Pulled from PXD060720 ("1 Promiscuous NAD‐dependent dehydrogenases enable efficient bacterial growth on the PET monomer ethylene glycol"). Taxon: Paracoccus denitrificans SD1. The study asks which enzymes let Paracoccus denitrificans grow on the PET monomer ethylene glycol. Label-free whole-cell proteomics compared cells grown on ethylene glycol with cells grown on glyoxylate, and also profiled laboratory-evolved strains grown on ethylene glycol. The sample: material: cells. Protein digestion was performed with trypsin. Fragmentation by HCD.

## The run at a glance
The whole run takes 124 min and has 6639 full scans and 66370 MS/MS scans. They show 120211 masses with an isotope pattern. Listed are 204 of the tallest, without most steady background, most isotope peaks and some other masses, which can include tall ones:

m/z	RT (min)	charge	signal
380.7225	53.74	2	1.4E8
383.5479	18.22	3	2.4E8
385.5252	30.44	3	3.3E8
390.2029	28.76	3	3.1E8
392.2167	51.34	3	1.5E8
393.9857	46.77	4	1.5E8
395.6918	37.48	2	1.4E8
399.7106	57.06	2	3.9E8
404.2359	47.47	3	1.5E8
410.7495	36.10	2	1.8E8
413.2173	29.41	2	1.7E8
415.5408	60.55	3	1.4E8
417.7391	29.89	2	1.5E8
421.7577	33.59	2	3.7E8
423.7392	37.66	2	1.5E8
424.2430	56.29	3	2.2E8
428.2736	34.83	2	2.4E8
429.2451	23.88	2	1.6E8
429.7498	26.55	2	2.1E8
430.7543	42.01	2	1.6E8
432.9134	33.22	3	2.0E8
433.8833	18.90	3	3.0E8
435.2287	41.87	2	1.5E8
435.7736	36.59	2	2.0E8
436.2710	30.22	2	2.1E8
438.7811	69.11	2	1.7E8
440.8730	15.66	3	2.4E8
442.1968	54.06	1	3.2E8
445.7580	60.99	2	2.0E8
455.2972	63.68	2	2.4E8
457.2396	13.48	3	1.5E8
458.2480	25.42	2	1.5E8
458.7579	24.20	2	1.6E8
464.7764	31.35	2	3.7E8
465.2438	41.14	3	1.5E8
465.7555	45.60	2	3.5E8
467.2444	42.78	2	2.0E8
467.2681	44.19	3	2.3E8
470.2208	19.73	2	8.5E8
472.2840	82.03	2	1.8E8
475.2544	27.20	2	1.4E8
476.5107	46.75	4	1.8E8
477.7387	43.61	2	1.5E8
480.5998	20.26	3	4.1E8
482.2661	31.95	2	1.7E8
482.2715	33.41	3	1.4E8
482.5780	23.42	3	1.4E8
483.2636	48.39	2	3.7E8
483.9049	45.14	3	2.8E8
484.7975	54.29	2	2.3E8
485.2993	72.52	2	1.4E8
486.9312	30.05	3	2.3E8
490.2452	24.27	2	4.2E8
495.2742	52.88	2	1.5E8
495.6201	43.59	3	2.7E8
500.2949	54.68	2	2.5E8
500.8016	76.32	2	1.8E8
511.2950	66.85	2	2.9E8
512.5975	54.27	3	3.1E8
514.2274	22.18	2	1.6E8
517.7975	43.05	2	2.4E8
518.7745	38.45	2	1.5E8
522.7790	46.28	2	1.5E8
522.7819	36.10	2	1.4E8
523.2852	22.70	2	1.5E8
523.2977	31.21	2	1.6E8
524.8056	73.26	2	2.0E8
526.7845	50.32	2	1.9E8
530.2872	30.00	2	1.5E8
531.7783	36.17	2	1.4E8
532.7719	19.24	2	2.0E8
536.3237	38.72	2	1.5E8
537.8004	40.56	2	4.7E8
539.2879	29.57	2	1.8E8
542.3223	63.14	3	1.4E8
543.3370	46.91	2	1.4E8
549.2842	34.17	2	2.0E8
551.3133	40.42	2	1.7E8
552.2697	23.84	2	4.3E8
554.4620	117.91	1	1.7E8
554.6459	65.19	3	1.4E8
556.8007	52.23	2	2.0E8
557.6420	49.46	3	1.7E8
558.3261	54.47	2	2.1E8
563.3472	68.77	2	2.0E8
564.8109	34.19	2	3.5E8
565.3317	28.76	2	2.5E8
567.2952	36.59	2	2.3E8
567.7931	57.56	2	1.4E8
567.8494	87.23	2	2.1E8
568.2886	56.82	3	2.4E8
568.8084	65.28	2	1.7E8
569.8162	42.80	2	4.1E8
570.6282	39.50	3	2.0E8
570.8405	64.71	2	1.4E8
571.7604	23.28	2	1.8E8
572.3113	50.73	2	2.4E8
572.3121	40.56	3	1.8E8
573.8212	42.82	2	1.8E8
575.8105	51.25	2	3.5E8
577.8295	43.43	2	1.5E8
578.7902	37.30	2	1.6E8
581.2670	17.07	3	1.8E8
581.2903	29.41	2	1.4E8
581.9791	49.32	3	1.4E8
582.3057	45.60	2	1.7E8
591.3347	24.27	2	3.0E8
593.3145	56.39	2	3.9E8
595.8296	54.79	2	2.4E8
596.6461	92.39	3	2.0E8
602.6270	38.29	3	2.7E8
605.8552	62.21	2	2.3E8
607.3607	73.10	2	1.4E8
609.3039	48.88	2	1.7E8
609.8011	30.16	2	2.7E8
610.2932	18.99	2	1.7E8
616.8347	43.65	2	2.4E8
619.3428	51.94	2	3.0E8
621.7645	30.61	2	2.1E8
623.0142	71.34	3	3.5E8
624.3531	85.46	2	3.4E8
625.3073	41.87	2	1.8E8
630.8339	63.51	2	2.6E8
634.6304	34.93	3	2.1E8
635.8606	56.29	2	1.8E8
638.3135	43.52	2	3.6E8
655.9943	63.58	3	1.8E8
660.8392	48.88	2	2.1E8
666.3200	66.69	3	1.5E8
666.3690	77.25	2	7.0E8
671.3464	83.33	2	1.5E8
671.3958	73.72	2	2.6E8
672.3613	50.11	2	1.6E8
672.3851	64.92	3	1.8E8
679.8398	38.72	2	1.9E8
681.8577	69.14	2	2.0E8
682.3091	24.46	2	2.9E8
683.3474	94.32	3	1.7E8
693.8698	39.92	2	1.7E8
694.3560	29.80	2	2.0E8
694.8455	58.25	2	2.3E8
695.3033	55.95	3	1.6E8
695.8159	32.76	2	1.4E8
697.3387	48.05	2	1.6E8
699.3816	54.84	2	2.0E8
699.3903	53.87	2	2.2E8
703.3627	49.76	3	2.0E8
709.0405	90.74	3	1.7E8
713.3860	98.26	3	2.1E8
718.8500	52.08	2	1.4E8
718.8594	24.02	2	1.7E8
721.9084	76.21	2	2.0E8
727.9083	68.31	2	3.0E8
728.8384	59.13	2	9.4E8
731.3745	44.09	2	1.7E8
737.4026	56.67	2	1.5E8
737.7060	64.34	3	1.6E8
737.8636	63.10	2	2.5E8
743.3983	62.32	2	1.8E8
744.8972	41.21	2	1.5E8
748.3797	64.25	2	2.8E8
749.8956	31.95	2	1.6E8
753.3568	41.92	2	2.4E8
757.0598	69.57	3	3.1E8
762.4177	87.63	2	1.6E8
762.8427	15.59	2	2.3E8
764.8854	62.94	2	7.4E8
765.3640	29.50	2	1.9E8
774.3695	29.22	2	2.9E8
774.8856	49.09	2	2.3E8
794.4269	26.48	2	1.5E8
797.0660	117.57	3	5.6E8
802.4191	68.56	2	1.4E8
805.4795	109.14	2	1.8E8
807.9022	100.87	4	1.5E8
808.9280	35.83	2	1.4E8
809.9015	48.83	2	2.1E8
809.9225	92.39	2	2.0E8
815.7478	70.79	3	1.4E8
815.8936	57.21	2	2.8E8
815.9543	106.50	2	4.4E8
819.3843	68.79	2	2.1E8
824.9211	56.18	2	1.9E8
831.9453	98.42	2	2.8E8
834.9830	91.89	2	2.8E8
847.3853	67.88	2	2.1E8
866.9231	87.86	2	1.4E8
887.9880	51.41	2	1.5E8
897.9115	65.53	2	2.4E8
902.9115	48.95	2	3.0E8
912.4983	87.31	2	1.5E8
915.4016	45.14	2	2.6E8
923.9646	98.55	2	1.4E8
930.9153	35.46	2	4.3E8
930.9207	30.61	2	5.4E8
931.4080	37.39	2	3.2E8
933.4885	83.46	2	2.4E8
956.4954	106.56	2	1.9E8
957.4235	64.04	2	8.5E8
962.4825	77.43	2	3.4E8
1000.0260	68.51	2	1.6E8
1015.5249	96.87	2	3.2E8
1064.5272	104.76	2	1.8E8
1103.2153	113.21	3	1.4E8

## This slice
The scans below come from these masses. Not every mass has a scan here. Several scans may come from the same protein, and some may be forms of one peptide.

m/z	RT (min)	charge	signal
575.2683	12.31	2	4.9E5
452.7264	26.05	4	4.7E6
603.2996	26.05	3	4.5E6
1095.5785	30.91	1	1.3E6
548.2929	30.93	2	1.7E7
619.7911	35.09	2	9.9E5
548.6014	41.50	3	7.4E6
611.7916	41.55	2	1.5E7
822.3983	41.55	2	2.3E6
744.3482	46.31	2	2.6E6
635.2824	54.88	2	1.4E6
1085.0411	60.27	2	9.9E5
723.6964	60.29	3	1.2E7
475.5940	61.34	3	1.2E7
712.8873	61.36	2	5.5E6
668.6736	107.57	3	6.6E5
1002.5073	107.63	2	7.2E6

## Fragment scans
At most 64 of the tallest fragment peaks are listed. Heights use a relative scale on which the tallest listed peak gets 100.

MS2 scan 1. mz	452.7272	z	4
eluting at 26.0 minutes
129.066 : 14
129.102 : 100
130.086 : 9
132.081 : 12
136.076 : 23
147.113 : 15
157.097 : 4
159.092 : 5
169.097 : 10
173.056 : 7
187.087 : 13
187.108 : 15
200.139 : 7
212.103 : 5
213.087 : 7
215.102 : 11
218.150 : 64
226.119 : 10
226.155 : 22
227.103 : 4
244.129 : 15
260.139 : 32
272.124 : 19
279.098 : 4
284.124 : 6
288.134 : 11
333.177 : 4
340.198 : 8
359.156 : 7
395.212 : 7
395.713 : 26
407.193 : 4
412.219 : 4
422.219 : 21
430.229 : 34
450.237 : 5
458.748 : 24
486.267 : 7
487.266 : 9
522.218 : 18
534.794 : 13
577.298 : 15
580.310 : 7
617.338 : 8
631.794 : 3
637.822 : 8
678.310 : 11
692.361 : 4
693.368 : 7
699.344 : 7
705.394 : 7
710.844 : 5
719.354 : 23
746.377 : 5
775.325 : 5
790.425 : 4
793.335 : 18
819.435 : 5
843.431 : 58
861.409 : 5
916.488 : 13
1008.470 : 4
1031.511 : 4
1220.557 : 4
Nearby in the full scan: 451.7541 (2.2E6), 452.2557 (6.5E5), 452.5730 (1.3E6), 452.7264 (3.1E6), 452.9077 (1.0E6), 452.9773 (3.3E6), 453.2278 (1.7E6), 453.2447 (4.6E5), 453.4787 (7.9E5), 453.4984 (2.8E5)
Ions assigned: 147.11: y1, 218.15: y2, 333.18: y3, 430.23: y4, 577.30: y5, 705.39: y6, 819.44: y7, 916.49: y8, 458.75: y8^2, 1031.51: y9, 580.31: y10^2, 637.82: y11^2, 719.35: y12^2, 215.10: b2, 272.12: b3, 129.10: y1-H2O, 130.09: y1-NH3, 200.14: y2-H2O, 412.22: y4-H2O, 450.24: y8-NH3^2, 710.84: y12-NH3^2, 187.11: a2, 244.13: a3, 284.12: PDA internal, 340.20: PNK internal, 359.16: DKD internal, 407.19: YDK internal, 487.27: PNKF internal, 522.22: YDKD internal, 699.34: PNKFPD internal, 136.08: imm(Y)
Peptide call: VDGVYDKDPNKFPDAK
ID confidence: confident
Protein: Uridylate kinase (pyrH, A1B965)

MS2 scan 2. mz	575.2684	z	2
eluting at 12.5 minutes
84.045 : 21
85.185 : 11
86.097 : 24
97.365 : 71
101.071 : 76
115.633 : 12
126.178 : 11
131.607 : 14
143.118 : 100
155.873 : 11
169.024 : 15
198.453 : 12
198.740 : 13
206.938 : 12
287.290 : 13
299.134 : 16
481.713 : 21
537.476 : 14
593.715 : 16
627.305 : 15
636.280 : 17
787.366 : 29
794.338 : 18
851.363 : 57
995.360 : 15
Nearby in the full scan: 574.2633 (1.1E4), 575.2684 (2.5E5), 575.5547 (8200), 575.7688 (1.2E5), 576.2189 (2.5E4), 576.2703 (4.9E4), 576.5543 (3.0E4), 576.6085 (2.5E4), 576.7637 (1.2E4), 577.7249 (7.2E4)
Ions assigned: 636.28: y5, 794.34: y7, 851.36: y8, 787.37: y8-CH4SO, 481.71: y9-NH3^2, 143.12: a2, 84.05: imm(E-H2O), 86.10: imm(L/I), 101.07: imm(Q)
Peptide call: GLQGSAQGM[+15.9949]ER
ID confidence: probable
Protein: Uridylate kinase (pyrH, A1B965)

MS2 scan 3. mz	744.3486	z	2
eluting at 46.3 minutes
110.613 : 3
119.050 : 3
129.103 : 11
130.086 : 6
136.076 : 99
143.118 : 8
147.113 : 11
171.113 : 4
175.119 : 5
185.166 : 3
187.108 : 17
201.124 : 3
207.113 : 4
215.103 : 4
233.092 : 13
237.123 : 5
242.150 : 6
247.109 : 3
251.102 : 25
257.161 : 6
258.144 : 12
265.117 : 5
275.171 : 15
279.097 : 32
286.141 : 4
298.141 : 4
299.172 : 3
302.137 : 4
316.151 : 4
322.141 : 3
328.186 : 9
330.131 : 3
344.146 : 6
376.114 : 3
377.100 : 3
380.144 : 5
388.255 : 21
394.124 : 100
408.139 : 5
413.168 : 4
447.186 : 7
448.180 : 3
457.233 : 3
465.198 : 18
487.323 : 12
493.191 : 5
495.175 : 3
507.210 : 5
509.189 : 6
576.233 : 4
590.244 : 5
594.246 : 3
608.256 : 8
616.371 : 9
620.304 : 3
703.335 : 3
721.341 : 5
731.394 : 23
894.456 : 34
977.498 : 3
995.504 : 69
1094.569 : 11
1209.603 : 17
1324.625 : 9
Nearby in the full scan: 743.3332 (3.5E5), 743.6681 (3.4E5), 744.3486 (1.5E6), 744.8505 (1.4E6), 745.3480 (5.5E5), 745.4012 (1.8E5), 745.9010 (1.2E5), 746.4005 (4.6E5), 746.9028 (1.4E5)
Ions assigned: 147.11: y1, 275.17: y2, 388.26: y3, 487.32: y4, 616.37: y5, 731.39: y6, 894.46: y7, 995.50: y8, 1094.57: y9, 1209.60: y10, 1324.63: y11, 279.10: b2, 394.12: b3, 493.19: b4, 594.25: b5, 129.10: y1-H2O, 130.09: y1-NH3, 257.16: y2-H2O, 258.14: y2-NH3, 977.50: y8-H2O, 376.11: b3-H2O, 576.23: b5-H2O, 251.10: a2, 465.20: a4, 187.11: DV-CO internal, 201.12: VT internal, 215.10: DV internal, 237.12: TY-CO internal, 242.15: LQ internal, 247.11: TY-H2O internal, 265.12: TY internal, 298.14: DVT-H2O internal, 316.15: DVT internal, 330.13: DDV internal, 344.15: DEV internal, 380.14: TYD internal, 408.14: YDE internal, 507.21: YDEV internal, 509.19: TYDE internal, 136.08: imm(Y)
Peptide call: YDDVTYDEVLQK
ID confidence: confident
Protein: Uridylate kinase (pyrH, A1B965)

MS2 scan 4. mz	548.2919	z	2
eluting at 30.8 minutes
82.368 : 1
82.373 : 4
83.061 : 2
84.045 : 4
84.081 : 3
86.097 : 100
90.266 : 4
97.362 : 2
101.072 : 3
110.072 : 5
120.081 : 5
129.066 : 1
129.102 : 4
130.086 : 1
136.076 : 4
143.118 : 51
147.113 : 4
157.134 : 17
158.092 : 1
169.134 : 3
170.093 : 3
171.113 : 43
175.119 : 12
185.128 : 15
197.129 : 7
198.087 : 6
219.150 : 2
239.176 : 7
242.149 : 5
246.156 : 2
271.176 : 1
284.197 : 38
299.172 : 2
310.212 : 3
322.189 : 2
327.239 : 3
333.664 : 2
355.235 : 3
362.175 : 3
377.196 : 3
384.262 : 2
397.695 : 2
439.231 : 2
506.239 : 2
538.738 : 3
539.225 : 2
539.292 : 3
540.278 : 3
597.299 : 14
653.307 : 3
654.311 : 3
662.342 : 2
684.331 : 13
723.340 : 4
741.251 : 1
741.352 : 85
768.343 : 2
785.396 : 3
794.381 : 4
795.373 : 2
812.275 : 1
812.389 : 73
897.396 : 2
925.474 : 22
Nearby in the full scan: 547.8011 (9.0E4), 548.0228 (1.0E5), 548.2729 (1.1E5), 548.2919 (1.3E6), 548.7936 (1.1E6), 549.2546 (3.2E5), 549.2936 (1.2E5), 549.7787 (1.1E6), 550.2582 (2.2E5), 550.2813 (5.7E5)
Ions assigned: 175.12: y1, 439.23: y3, 540.28: y4, 597.30: y5, 684.33: y6, 741.35: y7, 812.39: y8, 925.47: y9, 171.11: b2, 284.20: b3, 355.24: b4, 158.09: y1-NH3, 333.66: y6-H2O^2, 723.34: y7-H2O, 362.18: y7-H2O^2, 794.38: y8-H2O, 397.70: y8-H2O^2, 143.12: a2, 327.24: a4, 539.29: p-H2O^2, 101.07: AG-CO internal, 129.07: AG internal, 157.13: LA-CO internal, 185.13: LA internal, 242.15: LAG internal, 86.10: imm(L/I), 136.08: imm(Y)
Peptide call: GILAGSGTYTR
ID confidence: confident
Protein: Uridylate kinase (pyrH, A1B965)

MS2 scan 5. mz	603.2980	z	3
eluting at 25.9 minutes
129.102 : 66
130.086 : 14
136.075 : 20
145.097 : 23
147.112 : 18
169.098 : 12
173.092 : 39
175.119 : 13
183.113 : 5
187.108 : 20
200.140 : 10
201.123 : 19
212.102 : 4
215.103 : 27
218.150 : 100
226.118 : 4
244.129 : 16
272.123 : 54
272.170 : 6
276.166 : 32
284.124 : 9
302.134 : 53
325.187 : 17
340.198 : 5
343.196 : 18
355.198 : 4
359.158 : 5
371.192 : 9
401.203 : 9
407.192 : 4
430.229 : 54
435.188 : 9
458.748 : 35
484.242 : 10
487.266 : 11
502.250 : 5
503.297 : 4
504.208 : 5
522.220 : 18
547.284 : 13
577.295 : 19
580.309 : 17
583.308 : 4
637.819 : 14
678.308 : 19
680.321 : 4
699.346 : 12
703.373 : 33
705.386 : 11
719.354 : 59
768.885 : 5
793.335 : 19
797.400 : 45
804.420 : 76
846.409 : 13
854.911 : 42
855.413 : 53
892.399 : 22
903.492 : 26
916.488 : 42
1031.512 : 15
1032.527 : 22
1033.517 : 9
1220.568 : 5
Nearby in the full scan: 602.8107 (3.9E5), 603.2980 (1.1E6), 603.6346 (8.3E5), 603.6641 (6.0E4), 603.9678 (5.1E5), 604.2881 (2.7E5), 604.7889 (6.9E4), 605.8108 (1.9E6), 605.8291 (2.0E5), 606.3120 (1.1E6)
The same neutral mass as scan 1, at another charge and at about the same time. The peaks in common include scan 1's y5, y6, y8, y8^2, y9, y10^2, y11^2 and y12^2.
Ions assigned: 147.11: y1, 218.15: y2, 430.23: y4, 577.30: y5, 705.39: y6, 916.49: y8, 458.75: y8^2, 1031.51: y9, 580.31: y10^2, 637.82: y11^2, 719.35: y12^2, 768.89: y13^2, 797.40: y14^2, 854.91: y15^2, 215.10: b2, 272.12: b3, 371.19: b4, 892.40: b8, 129.10: y1-H2O, 130.09: y1-NH3, 200.14: y2-H2O, 201.12: y2-NH3, 187.11: a2, 244.13: a3, 343.20: a4, 212.10: PN internal, 284.12: PDA internal, 340.20: PNK internal, 359.16: DKD internal, 407.19: YDK internal, 435.19: DGVY internal, 487.27: PNKF internal, 522.22: YDKD internal, 699.35: PNKFPD internal, 136.08: imm(Y), 855.41: y15^2 M+1
Peptide call: VDGVYDKDPNKFPDAK
ID confidence: confident
Protein: Uridylate kinase (pyrH, A1B965)

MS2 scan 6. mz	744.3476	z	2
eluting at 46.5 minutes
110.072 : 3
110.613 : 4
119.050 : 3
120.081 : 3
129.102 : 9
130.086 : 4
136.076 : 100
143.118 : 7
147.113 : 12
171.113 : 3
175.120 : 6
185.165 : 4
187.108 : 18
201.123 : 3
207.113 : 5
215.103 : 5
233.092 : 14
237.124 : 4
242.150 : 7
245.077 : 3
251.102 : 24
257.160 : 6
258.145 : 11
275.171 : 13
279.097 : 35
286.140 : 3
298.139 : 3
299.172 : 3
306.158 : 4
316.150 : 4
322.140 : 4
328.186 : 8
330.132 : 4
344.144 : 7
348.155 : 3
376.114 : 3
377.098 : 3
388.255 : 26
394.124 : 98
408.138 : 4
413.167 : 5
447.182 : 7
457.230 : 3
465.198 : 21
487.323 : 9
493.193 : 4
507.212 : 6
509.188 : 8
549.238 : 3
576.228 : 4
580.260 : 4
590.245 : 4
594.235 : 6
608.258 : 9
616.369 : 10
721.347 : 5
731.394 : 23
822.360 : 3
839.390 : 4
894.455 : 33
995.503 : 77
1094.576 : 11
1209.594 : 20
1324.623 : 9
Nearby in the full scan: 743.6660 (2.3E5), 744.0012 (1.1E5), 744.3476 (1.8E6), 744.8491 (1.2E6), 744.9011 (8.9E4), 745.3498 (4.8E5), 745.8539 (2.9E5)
The same precursor as scan 3 and at about the same time. Shared peaks include scan 3's y4, y5, y6, y7, y8, y9, y10 and y11.
Ions assigned: 147.11: y1, 275.17: y2, 388.26: y3, 487.32: y4, 616.37: y5, 731.39: y6, 894.46: y7, 995.50: y8, 1094.58: y9, 1209.59: y10, 1324.62: y11, 279.10: b2, 394.12: b3, 493.19: b4, 594.24: b5, 129.10: y1-H2O, 130.09: y1-NH3, 257.16: y2-H2O, 258.15: y2-NH3, 376.11: b3-H2O, 576.23: b5-H2O, 251.10: a2, 465.20: a4, 187.11: DV-CO internal, 201.12: VT internal, 215.10: DV internal, 242.15: LQ internal, 245.08: DE internal, 298.14: DVT-H2O internal, 316.15: DVT internal, 330.13: DDV internal, 344.14: DEV internal, 408.14: YDE internal, 457.23: DEVL internal, 509.19: TYDE internal, 136.08: imm(Y)
Peptide call: YDDVTYDEVLQK
ID confidence: confident
Protein: Uridylate kinase (pyrH, A1B965)

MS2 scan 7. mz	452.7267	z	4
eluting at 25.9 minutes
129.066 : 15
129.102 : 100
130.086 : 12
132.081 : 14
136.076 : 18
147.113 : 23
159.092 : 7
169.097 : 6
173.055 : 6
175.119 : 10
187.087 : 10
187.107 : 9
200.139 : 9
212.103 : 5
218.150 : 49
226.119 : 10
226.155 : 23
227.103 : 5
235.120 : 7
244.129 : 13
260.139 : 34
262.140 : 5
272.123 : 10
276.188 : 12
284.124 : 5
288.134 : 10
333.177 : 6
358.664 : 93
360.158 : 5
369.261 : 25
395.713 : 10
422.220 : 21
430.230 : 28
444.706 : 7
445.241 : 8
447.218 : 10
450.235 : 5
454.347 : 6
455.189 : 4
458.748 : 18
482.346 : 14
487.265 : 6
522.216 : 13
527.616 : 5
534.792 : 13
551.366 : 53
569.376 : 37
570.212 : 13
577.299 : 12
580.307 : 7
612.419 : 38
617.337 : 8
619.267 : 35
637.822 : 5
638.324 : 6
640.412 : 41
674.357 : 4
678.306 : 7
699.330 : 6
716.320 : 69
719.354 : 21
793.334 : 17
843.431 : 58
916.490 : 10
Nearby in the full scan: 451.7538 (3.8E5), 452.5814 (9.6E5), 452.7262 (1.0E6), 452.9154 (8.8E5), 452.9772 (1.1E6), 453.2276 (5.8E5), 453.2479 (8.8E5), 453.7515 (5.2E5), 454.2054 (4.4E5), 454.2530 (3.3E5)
Same precursor as scan 1 and at about the same time. Recurring here: scan 1's y3, y4, y5, y8, y8^2, y10^2, y11^2 and y12^2.
Ions assigned: 147.11: y1, 218.15: y2, 333.18: y3, 430.23: y4, 577.30: y5, 916.49: y8, 458.75: y8^2, 580.31: y10^2, 637.82: y11^2, 719.35: y12^2, 272.12: b3, 129.10: y1-H2O, 130.09: y1-NH3, 200.14: y2-H2O, 450.24: y8-NH3^2, 187.11: a2, 244.13: a3, 284.12: PDA internal, 360.16: FPD internal, 487.27: PNKF internal, 522.22: YDKD internal, 136.08: imm(Y), 638.32: y11^2 M+1
Peptide call: VDGVYDKDPNKFPDAK
ID confidence: confident
Protein: Uridylate kinase (pyrH, A1B965)
Likely also present: RVLISAPGDNADK (3+), giving 262.14: y2, 369.26: b3, 447.22: y4, 482.35: b4, 569.38: b5, 619.27: y6, 640.41: b6, 716.32: y7

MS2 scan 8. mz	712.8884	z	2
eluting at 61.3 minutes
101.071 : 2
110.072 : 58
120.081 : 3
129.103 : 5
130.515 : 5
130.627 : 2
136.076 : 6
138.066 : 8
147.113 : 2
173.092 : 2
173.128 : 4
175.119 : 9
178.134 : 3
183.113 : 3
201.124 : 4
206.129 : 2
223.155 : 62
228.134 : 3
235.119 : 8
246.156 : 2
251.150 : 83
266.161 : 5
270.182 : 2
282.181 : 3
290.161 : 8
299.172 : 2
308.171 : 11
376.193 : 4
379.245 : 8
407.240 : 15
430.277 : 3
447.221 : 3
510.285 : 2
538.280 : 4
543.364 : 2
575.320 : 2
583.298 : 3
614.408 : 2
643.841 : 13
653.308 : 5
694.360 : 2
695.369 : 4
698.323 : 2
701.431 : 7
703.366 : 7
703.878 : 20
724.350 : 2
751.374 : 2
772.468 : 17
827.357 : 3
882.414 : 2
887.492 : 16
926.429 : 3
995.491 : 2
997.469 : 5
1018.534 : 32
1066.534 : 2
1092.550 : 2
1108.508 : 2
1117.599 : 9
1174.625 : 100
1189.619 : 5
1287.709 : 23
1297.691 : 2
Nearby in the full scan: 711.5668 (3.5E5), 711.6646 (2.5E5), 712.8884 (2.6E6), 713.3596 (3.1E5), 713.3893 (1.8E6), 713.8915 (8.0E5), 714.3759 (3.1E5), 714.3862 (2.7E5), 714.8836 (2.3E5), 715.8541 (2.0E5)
Ions assigned: 175.12: y1, 246.16: y2, 430.28: y4, 543.36: y5, 701.43: y7, 772.47: y8, 887.49: y9, 1018.53: y10, 1117.60: y11, 1174.63: y12, 1287.71: y13, 251.15: b2, 308.17: b3, 407.24: b4, 538.28: b5, 653.31: b6, 724.35: b7, 882.41: b9, 995.49: b10, 1066.53: b11, 290.16: b3-H2O, 223.16: a2, 379.25: a4, 510.29: a5, 703.88: p-H2O^2, 270.18: LGV internal, 110.07: imm(H)
Peptide call: HLGVMDASAIALAR
ID confidence: confident
Protein: Uridylate kinase (pyrH, A1B965)

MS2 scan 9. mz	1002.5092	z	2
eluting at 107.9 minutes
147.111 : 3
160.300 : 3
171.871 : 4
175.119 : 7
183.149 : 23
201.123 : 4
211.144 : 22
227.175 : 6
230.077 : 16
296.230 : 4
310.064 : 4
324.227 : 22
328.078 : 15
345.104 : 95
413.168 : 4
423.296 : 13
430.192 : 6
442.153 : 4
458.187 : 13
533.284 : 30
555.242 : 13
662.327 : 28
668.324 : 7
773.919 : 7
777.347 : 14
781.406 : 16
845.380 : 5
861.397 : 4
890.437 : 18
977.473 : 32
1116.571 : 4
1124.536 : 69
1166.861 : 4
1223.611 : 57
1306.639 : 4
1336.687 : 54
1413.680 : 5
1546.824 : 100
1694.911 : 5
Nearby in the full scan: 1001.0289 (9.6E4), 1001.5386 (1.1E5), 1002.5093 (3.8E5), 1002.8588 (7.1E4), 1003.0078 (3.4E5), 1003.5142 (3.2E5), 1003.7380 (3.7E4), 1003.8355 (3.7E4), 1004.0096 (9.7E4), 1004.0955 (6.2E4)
Ions assigned: 175.12: y1, 533.28: y5, 662.33: y6, 777.35: y7, 890.44: y8, 977.47: y9, 1124.54: y10, 1223.61: y11, 1336.69: y12, 1546.82: y14, 773.92: y14^2, 230.08: b2, 345.10: b3, 458.19: b4, 555.24: b5, 668.32: b6, 781.41: b7, 328.08: b3-NH3, 430.19: a4, 183.15: LP-CO internal, 201.12: SL internal, 211.14: LP internal, 227.18: II internal, 324.23: LPI internal, 423.30: PIIV internal
Peptide call: DNDLPIIVFSLDEPGGFR
ID confidence: confident
Protein: Uridylate kinase (pyrH, A1B965)

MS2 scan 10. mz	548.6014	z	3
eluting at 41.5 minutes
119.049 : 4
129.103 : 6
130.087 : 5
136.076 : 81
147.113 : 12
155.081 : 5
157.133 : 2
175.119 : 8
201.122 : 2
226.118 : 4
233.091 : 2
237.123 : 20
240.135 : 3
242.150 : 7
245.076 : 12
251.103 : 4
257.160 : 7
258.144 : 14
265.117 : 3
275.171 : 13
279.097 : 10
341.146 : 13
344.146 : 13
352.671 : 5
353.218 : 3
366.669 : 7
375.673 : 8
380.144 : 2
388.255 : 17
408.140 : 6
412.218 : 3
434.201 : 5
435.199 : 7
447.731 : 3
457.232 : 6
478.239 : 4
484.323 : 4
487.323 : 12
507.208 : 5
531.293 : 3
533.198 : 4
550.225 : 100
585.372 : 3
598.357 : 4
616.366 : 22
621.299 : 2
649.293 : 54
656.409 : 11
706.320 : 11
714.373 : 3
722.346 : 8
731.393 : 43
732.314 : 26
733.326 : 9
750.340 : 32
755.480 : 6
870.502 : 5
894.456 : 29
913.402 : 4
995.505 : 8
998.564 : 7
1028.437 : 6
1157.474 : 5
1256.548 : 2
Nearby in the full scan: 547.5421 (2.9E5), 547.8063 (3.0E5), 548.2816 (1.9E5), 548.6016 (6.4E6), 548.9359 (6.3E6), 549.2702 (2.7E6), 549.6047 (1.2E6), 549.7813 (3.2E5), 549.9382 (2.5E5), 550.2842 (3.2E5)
Relative to scan 3, the neutral mass is about 156.10 Da heavier. Shared peaks include that scan's y1, y2, y3, y4, y5, y6, y7 and y8. Shifted by that mass: scan 3's b2 to 435.20 (b3 here), b3 to 550.23 (b4 here), b4 to 649.29 (b5 here), b5 to 750.34 (b6 here).
Ions assigned: 147.11: y1, 275.17: y2, 388.26: y3, 487.32: y4, 616.37: y5, 731.39: y6, 894.46: y7, 447.73: y7^2, 995.51: y8, 435.20: b3, 550.23: b4, 649.29: b5, 750.34: b6, 375.67: b6^2, 913.40: b7, 1028.44: b8, 1157.47: b9, 1256.55: b10, 129.10: y1-H2O, 130.09: y1-NH3, 257.16: y2-H2O, 258.14: y2-NH3, 598.36: y5-H2O, 714.37: y6-NH3, 533.20: b4-NH3, 366.67: b6-H2O^2, 621.30: a5, 722.35: a6, 201.12: VT internal, 237.12: TY-CO internal, 242.15: LQ internal, 245.08: DE internal, 251.10: YD-CO internal, 265.12: TY internal, 279.10: YD internal, 344.15: DEV internal, 380.14: TYD internal, 408.14: YDE internal, 457.23: DEVL internal, 507.21: YDEV internal, 136.08: imm(Y)
Peptide call: RYDDVTYDEVLQK
ID confidence: confident
Protein: Uridylate kinase (pyrH, A1B965)

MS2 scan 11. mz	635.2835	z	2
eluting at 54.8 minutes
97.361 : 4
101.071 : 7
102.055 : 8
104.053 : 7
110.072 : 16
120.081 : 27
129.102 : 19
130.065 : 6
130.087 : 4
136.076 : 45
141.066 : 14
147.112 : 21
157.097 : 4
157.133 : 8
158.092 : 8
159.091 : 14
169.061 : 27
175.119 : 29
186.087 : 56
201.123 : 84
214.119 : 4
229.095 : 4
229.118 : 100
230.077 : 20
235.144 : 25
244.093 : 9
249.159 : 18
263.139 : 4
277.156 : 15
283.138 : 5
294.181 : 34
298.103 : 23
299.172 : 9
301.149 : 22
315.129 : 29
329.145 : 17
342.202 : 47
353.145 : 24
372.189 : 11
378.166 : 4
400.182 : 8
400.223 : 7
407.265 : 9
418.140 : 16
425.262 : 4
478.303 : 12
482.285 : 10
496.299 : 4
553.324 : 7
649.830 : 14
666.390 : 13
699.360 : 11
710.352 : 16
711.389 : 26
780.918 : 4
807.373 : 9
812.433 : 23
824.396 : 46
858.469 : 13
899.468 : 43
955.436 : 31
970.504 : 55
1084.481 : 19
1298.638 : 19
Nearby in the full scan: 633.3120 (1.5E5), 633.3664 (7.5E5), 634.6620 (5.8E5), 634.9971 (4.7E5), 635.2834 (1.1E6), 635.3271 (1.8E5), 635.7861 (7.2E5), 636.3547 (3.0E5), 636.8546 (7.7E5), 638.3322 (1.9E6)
Ions assigned: 147.11: y1, 294.18: y2, 407.27: y3, 478.30: y4, 710.35: y6, 824.40: y7, 955.44: y8, 1084.48: y9, 186.09: b2, 315.13: b3, 129.10: y1-H2O, 130.09: y1-NH3, 277.16: y2-NH3, 807.37: y7-NH3, 169.06: b2-NH3, 298.10: b3-NH3, 158.09: a2, 418.14: NCEA internal, 102.06: imm(E), 104.05: imm(M), 120.08: imm(F)
Peptide call: ANEMNCEAIFK
ID confidence: probable
Protein: Uridylate kinase (pyrH, A1B965)

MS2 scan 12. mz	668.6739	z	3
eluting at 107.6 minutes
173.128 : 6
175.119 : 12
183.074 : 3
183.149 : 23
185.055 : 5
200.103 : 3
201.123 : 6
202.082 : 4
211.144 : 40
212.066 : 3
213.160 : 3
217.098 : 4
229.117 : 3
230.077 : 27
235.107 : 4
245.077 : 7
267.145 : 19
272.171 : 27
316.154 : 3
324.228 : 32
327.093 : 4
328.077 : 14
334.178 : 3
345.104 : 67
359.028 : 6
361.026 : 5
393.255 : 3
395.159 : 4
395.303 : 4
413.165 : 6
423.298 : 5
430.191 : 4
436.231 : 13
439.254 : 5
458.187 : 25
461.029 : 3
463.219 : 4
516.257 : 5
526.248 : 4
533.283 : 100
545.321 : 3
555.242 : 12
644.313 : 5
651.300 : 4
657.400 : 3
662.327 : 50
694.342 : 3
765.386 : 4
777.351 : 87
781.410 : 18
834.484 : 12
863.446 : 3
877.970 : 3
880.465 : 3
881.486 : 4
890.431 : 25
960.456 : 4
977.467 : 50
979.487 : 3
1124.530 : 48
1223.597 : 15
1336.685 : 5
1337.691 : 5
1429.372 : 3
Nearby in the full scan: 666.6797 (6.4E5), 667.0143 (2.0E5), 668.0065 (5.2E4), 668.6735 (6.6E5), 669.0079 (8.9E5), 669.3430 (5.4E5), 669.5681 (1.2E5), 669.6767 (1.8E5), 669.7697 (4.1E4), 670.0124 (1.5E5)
The same neutral mass as scan 9, at another charge and at about the same time. Shared peaks include that scan's y5, y6, y7, y8, y9, y10, y11 and y12.
Ions assigned: 175.12: y1, 436.23: y4, 533.28: y5, 267.15: y5^2, 662.33: y6, 777.35: y7, 890.43: y8, 977.47: y9, 1124.53: y10, 1223.60: y11, 1336.69: y12, 230.08: b2, 345.10: b3, 458.19: b4, 555.24: b5, 781.41: b7, 880.47: b8, 516.26: y5-NH3, 644.31: y6-H2O, 212.07: b2-H2O, 327.09: b3-H2O, 328.08: b3-NH3, 651.30: b6-NH3, 863.45: b8-NH3, 202.08: a2, 430.19: a4, 173.13: SL-CO internal, 183.15: LP-CO internal, 201.12: SL internal, 211.14: LP internal, 213.16: IV internal, 217.10: FS-H2O internal, 229.12: DL internal, 235.11: FS internal, 245.08: DE internal, 324.23: LPI internal, 334.18: VFS internal, 423.30: PIIV internal, 439.25: DLPI internal, 463.22: FSLD internal, 657.40: PIIVFS internal, 1337.69: y12 M+1
Peptide call: DNDLPIIVFSLDEPGGFR
ID confidence: confident
Protein: Uridylate kinase (pyrH, A1B965)

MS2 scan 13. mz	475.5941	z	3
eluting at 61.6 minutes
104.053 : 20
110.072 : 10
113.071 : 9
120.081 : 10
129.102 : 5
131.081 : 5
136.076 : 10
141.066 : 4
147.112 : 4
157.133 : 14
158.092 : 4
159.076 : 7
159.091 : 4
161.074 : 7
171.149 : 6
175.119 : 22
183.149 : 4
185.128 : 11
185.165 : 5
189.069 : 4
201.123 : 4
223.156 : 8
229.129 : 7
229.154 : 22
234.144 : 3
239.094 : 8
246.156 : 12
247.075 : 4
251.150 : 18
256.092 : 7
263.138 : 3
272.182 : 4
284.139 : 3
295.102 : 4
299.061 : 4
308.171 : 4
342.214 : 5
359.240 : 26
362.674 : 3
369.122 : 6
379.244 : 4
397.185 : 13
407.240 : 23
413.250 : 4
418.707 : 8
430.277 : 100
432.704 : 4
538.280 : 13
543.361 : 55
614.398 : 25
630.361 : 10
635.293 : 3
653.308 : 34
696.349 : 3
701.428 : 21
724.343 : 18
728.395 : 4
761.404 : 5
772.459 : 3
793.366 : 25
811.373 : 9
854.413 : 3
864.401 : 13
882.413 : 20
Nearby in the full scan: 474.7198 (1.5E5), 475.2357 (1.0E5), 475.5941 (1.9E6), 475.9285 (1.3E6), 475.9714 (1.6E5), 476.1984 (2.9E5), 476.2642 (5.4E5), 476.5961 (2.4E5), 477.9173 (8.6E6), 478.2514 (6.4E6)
Same neutral mass as scan 8, in a different charge state and at about the same time. Shared peaks include scan 8's b6, b7, b9, y1, y2, y4, y5 and y7.
Ions assigned: 175.12: y1, 246.16: y2, 359.24: y3, 430.28: y4, 543.36: y5, 272.18: y5^2, 614.40: y6, 701.43: y7, 251.15: b2, 308.17: b3, 407.24: b4, 538.28: b5, 653.31: b6, 724.34: b7, 362.67: b7^2, 811.37: b8, 882.41: b9, 158.09: y1-NH3, 229.13: y2-NH3, 342.21: y3-NH3, 413.25: y4-NH3, 635.29: b6-H2O, 793.37: b8-H2O, 397.19: b8-H2O^2, 864.40: b9-H2O, 432.70: b9-H2O^2, 223.16: a2, 379.24: a4, 696.35: a7, 854.41: a9, 131.08: AS-CO internal, 141.07: AS-H2O internal, 157.13: AI-CO internal, 159.08: AS internal, 185.13: AI internal, 247.08: MD internal, 104.05: imm(M), 110.07: imm(H)
Peptide call: HLGVMDASAIALAR
ID confidence: confident
Protein: Uridylate kinase (pyrH, A1B965)

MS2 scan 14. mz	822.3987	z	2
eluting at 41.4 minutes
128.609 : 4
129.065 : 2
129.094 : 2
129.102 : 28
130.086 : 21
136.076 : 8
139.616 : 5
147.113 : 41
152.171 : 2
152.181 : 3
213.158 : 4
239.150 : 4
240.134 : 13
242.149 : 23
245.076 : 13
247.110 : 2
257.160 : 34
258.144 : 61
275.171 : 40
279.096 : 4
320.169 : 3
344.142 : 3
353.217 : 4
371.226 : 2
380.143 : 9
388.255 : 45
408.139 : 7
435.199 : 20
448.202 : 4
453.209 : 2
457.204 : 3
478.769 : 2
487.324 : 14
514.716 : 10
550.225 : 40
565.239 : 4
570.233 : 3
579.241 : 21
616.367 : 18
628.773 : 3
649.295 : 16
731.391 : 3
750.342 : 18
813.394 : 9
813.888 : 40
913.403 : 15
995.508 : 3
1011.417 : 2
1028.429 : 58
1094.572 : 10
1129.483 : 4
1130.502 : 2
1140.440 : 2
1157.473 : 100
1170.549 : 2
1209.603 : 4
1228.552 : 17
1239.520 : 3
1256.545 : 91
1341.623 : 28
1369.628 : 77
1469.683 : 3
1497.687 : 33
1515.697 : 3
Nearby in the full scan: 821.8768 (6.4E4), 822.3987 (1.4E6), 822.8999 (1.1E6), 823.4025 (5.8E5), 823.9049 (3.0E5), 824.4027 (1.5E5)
The same neutral mass as scan 10, at another charge and at about the same time. Shared peaks include scan 10's b10, y1, y2, y3, y4, y5, y6 and y8.
Ions assigned: 147.11: y1, 275.17: y2, 388.26: y3, 487.32: y4, 616.37: y5, 731.39: y6, 995.51: y8, 1094.57: y9, 1209.60: y10, 320.17: b2, 435.20: b3, 550.23: b4, 649.30: b5, 750.34: b6, 913.40: b7, 457.20: b7^2, 1028.43: b8, 514.72: b8^2, 1157.47: b9, 579.24: b9^2, 1256.55: b10, 628.77: b10^2, 1369.63: b11, 1497.69: b12, 129.10: y1-H2O, 130.09: y1-NH3, 257.16: y2-H2O, 258.14: y2-NH3, 371.23: y3-NH3, 1469.68: y12-H2O, 448.20: b7-H2O^2, 1140.44: b9-NH3, 570.23: b9-H2O^2, 1239.52: b10-NH3, 1129.48: a9, 1228.55: a10, 1341.62: a11, 813.39: p-H2O^2, 813.89: p-NH3^2, 213.16: VL internal, 242.15: LQ internal, 245.08: DE internal, 279.10: YD internal, 380.14: TYD internal, 408.14: YDE internal, 136.08: imm(Y)
Peptide call: RYDDVTYDEVLQK
ID confidence: confident
Protein: Uridylate kinase (pyrH, A1B965)

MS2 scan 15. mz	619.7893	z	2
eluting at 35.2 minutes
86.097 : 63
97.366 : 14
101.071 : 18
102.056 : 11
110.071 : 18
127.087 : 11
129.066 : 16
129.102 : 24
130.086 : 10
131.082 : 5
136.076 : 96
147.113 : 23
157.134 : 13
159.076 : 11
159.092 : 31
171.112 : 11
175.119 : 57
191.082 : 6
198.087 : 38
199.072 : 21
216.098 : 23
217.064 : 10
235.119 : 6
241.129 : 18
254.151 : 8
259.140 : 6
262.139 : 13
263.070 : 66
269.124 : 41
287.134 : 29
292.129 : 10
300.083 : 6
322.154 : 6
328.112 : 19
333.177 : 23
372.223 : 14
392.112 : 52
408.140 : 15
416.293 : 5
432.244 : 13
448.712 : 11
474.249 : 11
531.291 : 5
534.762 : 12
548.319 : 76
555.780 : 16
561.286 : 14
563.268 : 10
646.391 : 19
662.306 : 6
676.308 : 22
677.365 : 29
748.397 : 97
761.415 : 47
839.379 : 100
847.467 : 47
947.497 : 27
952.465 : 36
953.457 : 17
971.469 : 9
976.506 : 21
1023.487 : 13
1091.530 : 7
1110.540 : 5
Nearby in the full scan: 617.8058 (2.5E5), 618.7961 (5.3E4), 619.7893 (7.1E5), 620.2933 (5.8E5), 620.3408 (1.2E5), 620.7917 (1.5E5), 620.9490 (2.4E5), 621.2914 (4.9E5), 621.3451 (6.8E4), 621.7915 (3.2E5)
Ions assigned: 175.12: y1, 548.32: y4, 677.37: y5, 748.40: y6, 847.47: y7, 976.51: y8, 1091.53: y9, 263.07: b2, 392.11: b3, 531.29: y4-NH3, 199.07: b2-CH4SO, 328.11: b3-CH4SO, 171.11: VA internal, 86.10: imm(L/I), 102.06: imm(E), 136.08: imm(Y)
Peptide call: M[+15.9949]DEVAEPYIR
ID confidence: confident
Protein: Uridylate kinase (pyrH, A1B965)

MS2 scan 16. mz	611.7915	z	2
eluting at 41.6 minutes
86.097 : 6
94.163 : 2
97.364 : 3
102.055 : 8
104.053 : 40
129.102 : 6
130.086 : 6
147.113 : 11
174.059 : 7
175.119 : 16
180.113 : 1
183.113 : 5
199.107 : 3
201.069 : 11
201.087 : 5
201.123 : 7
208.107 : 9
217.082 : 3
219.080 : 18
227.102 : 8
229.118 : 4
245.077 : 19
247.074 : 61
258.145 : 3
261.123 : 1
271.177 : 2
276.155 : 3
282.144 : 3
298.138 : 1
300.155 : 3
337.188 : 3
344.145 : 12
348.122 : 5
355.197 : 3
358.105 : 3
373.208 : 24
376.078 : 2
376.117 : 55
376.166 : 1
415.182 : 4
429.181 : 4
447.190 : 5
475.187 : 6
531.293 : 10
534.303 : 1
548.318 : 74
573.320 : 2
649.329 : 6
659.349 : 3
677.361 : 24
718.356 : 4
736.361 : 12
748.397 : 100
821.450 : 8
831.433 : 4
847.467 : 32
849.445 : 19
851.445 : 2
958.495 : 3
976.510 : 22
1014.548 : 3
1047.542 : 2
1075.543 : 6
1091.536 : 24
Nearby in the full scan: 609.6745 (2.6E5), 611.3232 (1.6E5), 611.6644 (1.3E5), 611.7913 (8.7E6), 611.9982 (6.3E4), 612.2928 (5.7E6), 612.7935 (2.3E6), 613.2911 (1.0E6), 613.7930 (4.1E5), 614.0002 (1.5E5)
Compared with scan 15, the neutral mass is about 16.00 Da lighter. Recurring here: that scan's y1, y4, y5, y6, y7, y8 and y9. Shifted by that mass: that scan's b2 to 247.07, b3 to 376.12.
Ions assigned: 175.12: y1, 548.32: y4, 677.36: y5, 748.40: y6, 847.47: y7, 976.51: y8, 1091.54: y9, 247.07: b2, 376.12: b3, 475.19: b4, 271.18: y2-NH3, 531.29: y4-NH3, 659.35: y5-H2O, 958.50: y8-H2O, 358.11: b3-H2O, 219.08: a2, 348.12: a3, 447.19: a4, 199.11: EP-CO internal, 201.09: AE internal, 201.12: EV-CO internal, 217.08: DE-CO internal, 227.10: EP internal, 229.12: EV internal, 245.08: DE internal, 261.12: PY internal, 282.14: EVA-H2O internal, 298.14: AEP internal, 300.16: EVA internal, 344.15: DEV internal, 415.18: DEVA internal, 86.10: imm(L/I), 102.06: imm(E), 104.05: imm(M)
Peptide call: MDEVAEPYIR
ID confidence: confident
Protein: Uridylate kinase (pyrH, A1B965)

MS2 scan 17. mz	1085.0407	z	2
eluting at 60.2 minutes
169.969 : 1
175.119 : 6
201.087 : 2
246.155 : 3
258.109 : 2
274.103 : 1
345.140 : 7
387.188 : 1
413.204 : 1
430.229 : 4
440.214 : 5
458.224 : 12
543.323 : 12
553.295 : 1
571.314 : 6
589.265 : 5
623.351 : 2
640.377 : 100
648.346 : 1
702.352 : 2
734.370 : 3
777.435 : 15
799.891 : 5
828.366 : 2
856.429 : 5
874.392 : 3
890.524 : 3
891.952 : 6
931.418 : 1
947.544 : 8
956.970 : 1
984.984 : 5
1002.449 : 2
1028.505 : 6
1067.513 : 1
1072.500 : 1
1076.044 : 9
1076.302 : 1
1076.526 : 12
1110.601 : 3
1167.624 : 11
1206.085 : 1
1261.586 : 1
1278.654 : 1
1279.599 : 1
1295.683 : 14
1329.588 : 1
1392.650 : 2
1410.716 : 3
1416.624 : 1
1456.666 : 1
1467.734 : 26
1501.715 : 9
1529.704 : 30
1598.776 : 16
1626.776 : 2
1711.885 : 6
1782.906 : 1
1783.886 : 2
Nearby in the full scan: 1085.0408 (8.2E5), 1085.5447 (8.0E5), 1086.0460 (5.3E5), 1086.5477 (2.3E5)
Ions assigned: 175.12: y1, 246.16: y2, 543.32: y5, 640.38: y6, 777.44: y7, 890.52: y8, 947.54: y9, 1110.60: y10, 1167.62: y11, 1295.68: y12, 648.35: y12^2, 1410.72: y13, 1467.73: y14, 734.37: y14^2, 1598.78: y15, 799.89: y15^2, 1711.89: y16, 856.43: y16^2, 1782.91: y17, 891.95: y17^2, 984.98: y19^2, 1028.51: y20^2, 387.19: b4, 458.22: b5, 571.31: b6, 702.35: b7, 874.39: b9, 1002.45: b10, 1392.65: b14, 1529.70: b15, 1626.78: b16, 623.35: y6-NH3, 1278.65: y12-NH3, 440.21: b5-H2O, 553.30: b6-H2O, 430.23: a5, 1501.72: a15, 1076.04: p-H2O^2, 1076.53: p-NH3^2, 201.09: EA internal, 258.11: GEA internal, 274.10: SGE internal, 345.14: SGEA internal
Peptide call: ISGEALMGDQGYGLHPPTVAR
ID confidence: confident
Protein: Uridylate kinase (pyrH, A1B965)

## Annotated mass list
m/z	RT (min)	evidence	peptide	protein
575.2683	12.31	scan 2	GLQGSAQGM[+15.9949]ER	pyrH
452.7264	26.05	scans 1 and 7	VDGVYDKDPNKFPDAK	pyrH
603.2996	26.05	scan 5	VDGVYDKDPNKFPDAK	pyrH
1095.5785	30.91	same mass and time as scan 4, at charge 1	GILAGSGTYTR	pyrH
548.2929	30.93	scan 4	GILAGSGTYTR	pyrH
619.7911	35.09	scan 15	M[+15.9949]DEVAEPYIR	pyrH
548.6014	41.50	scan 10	RYDDVTYDEVLQK	pyrH
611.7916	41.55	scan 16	MDEVAEPYIR	pyrH
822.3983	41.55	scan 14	RYDDVTYDEVLQK	pyrH
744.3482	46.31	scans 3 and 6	YDDVTYDEVLQK	pyrH
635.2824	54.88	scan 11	ANEMNCEAIFK	pyrH
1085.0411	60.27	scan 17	ISGEALMGDQGYGLHPPTVAR	pyrH
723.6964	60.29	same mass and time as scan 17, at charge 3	ISGEALMGDQGYGLHPPTVAR	pyrH
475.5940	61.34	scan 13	HLGVMDASAIALAR	pyrH
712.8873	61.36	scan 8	HLGVMDASAIALAR	pyrH
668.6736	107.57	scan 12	DNDLPIIVFSLDEPGGFR	pyrH
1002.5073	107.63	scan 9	DNDLPIIVFSLDEPGGFR	pyrH

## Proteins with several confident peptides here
- Scans 1, 2, 3, 4, 5, 6, 7, 8, 9, 10, 11, 12, 13, 14, 15, 16 and 17: 10 peptides of Uridylate kinase (pyrH, A1B965). These scans cover residues 19-39, 66-76, 113-122, 156-166 and 170-241 of its 244 residues.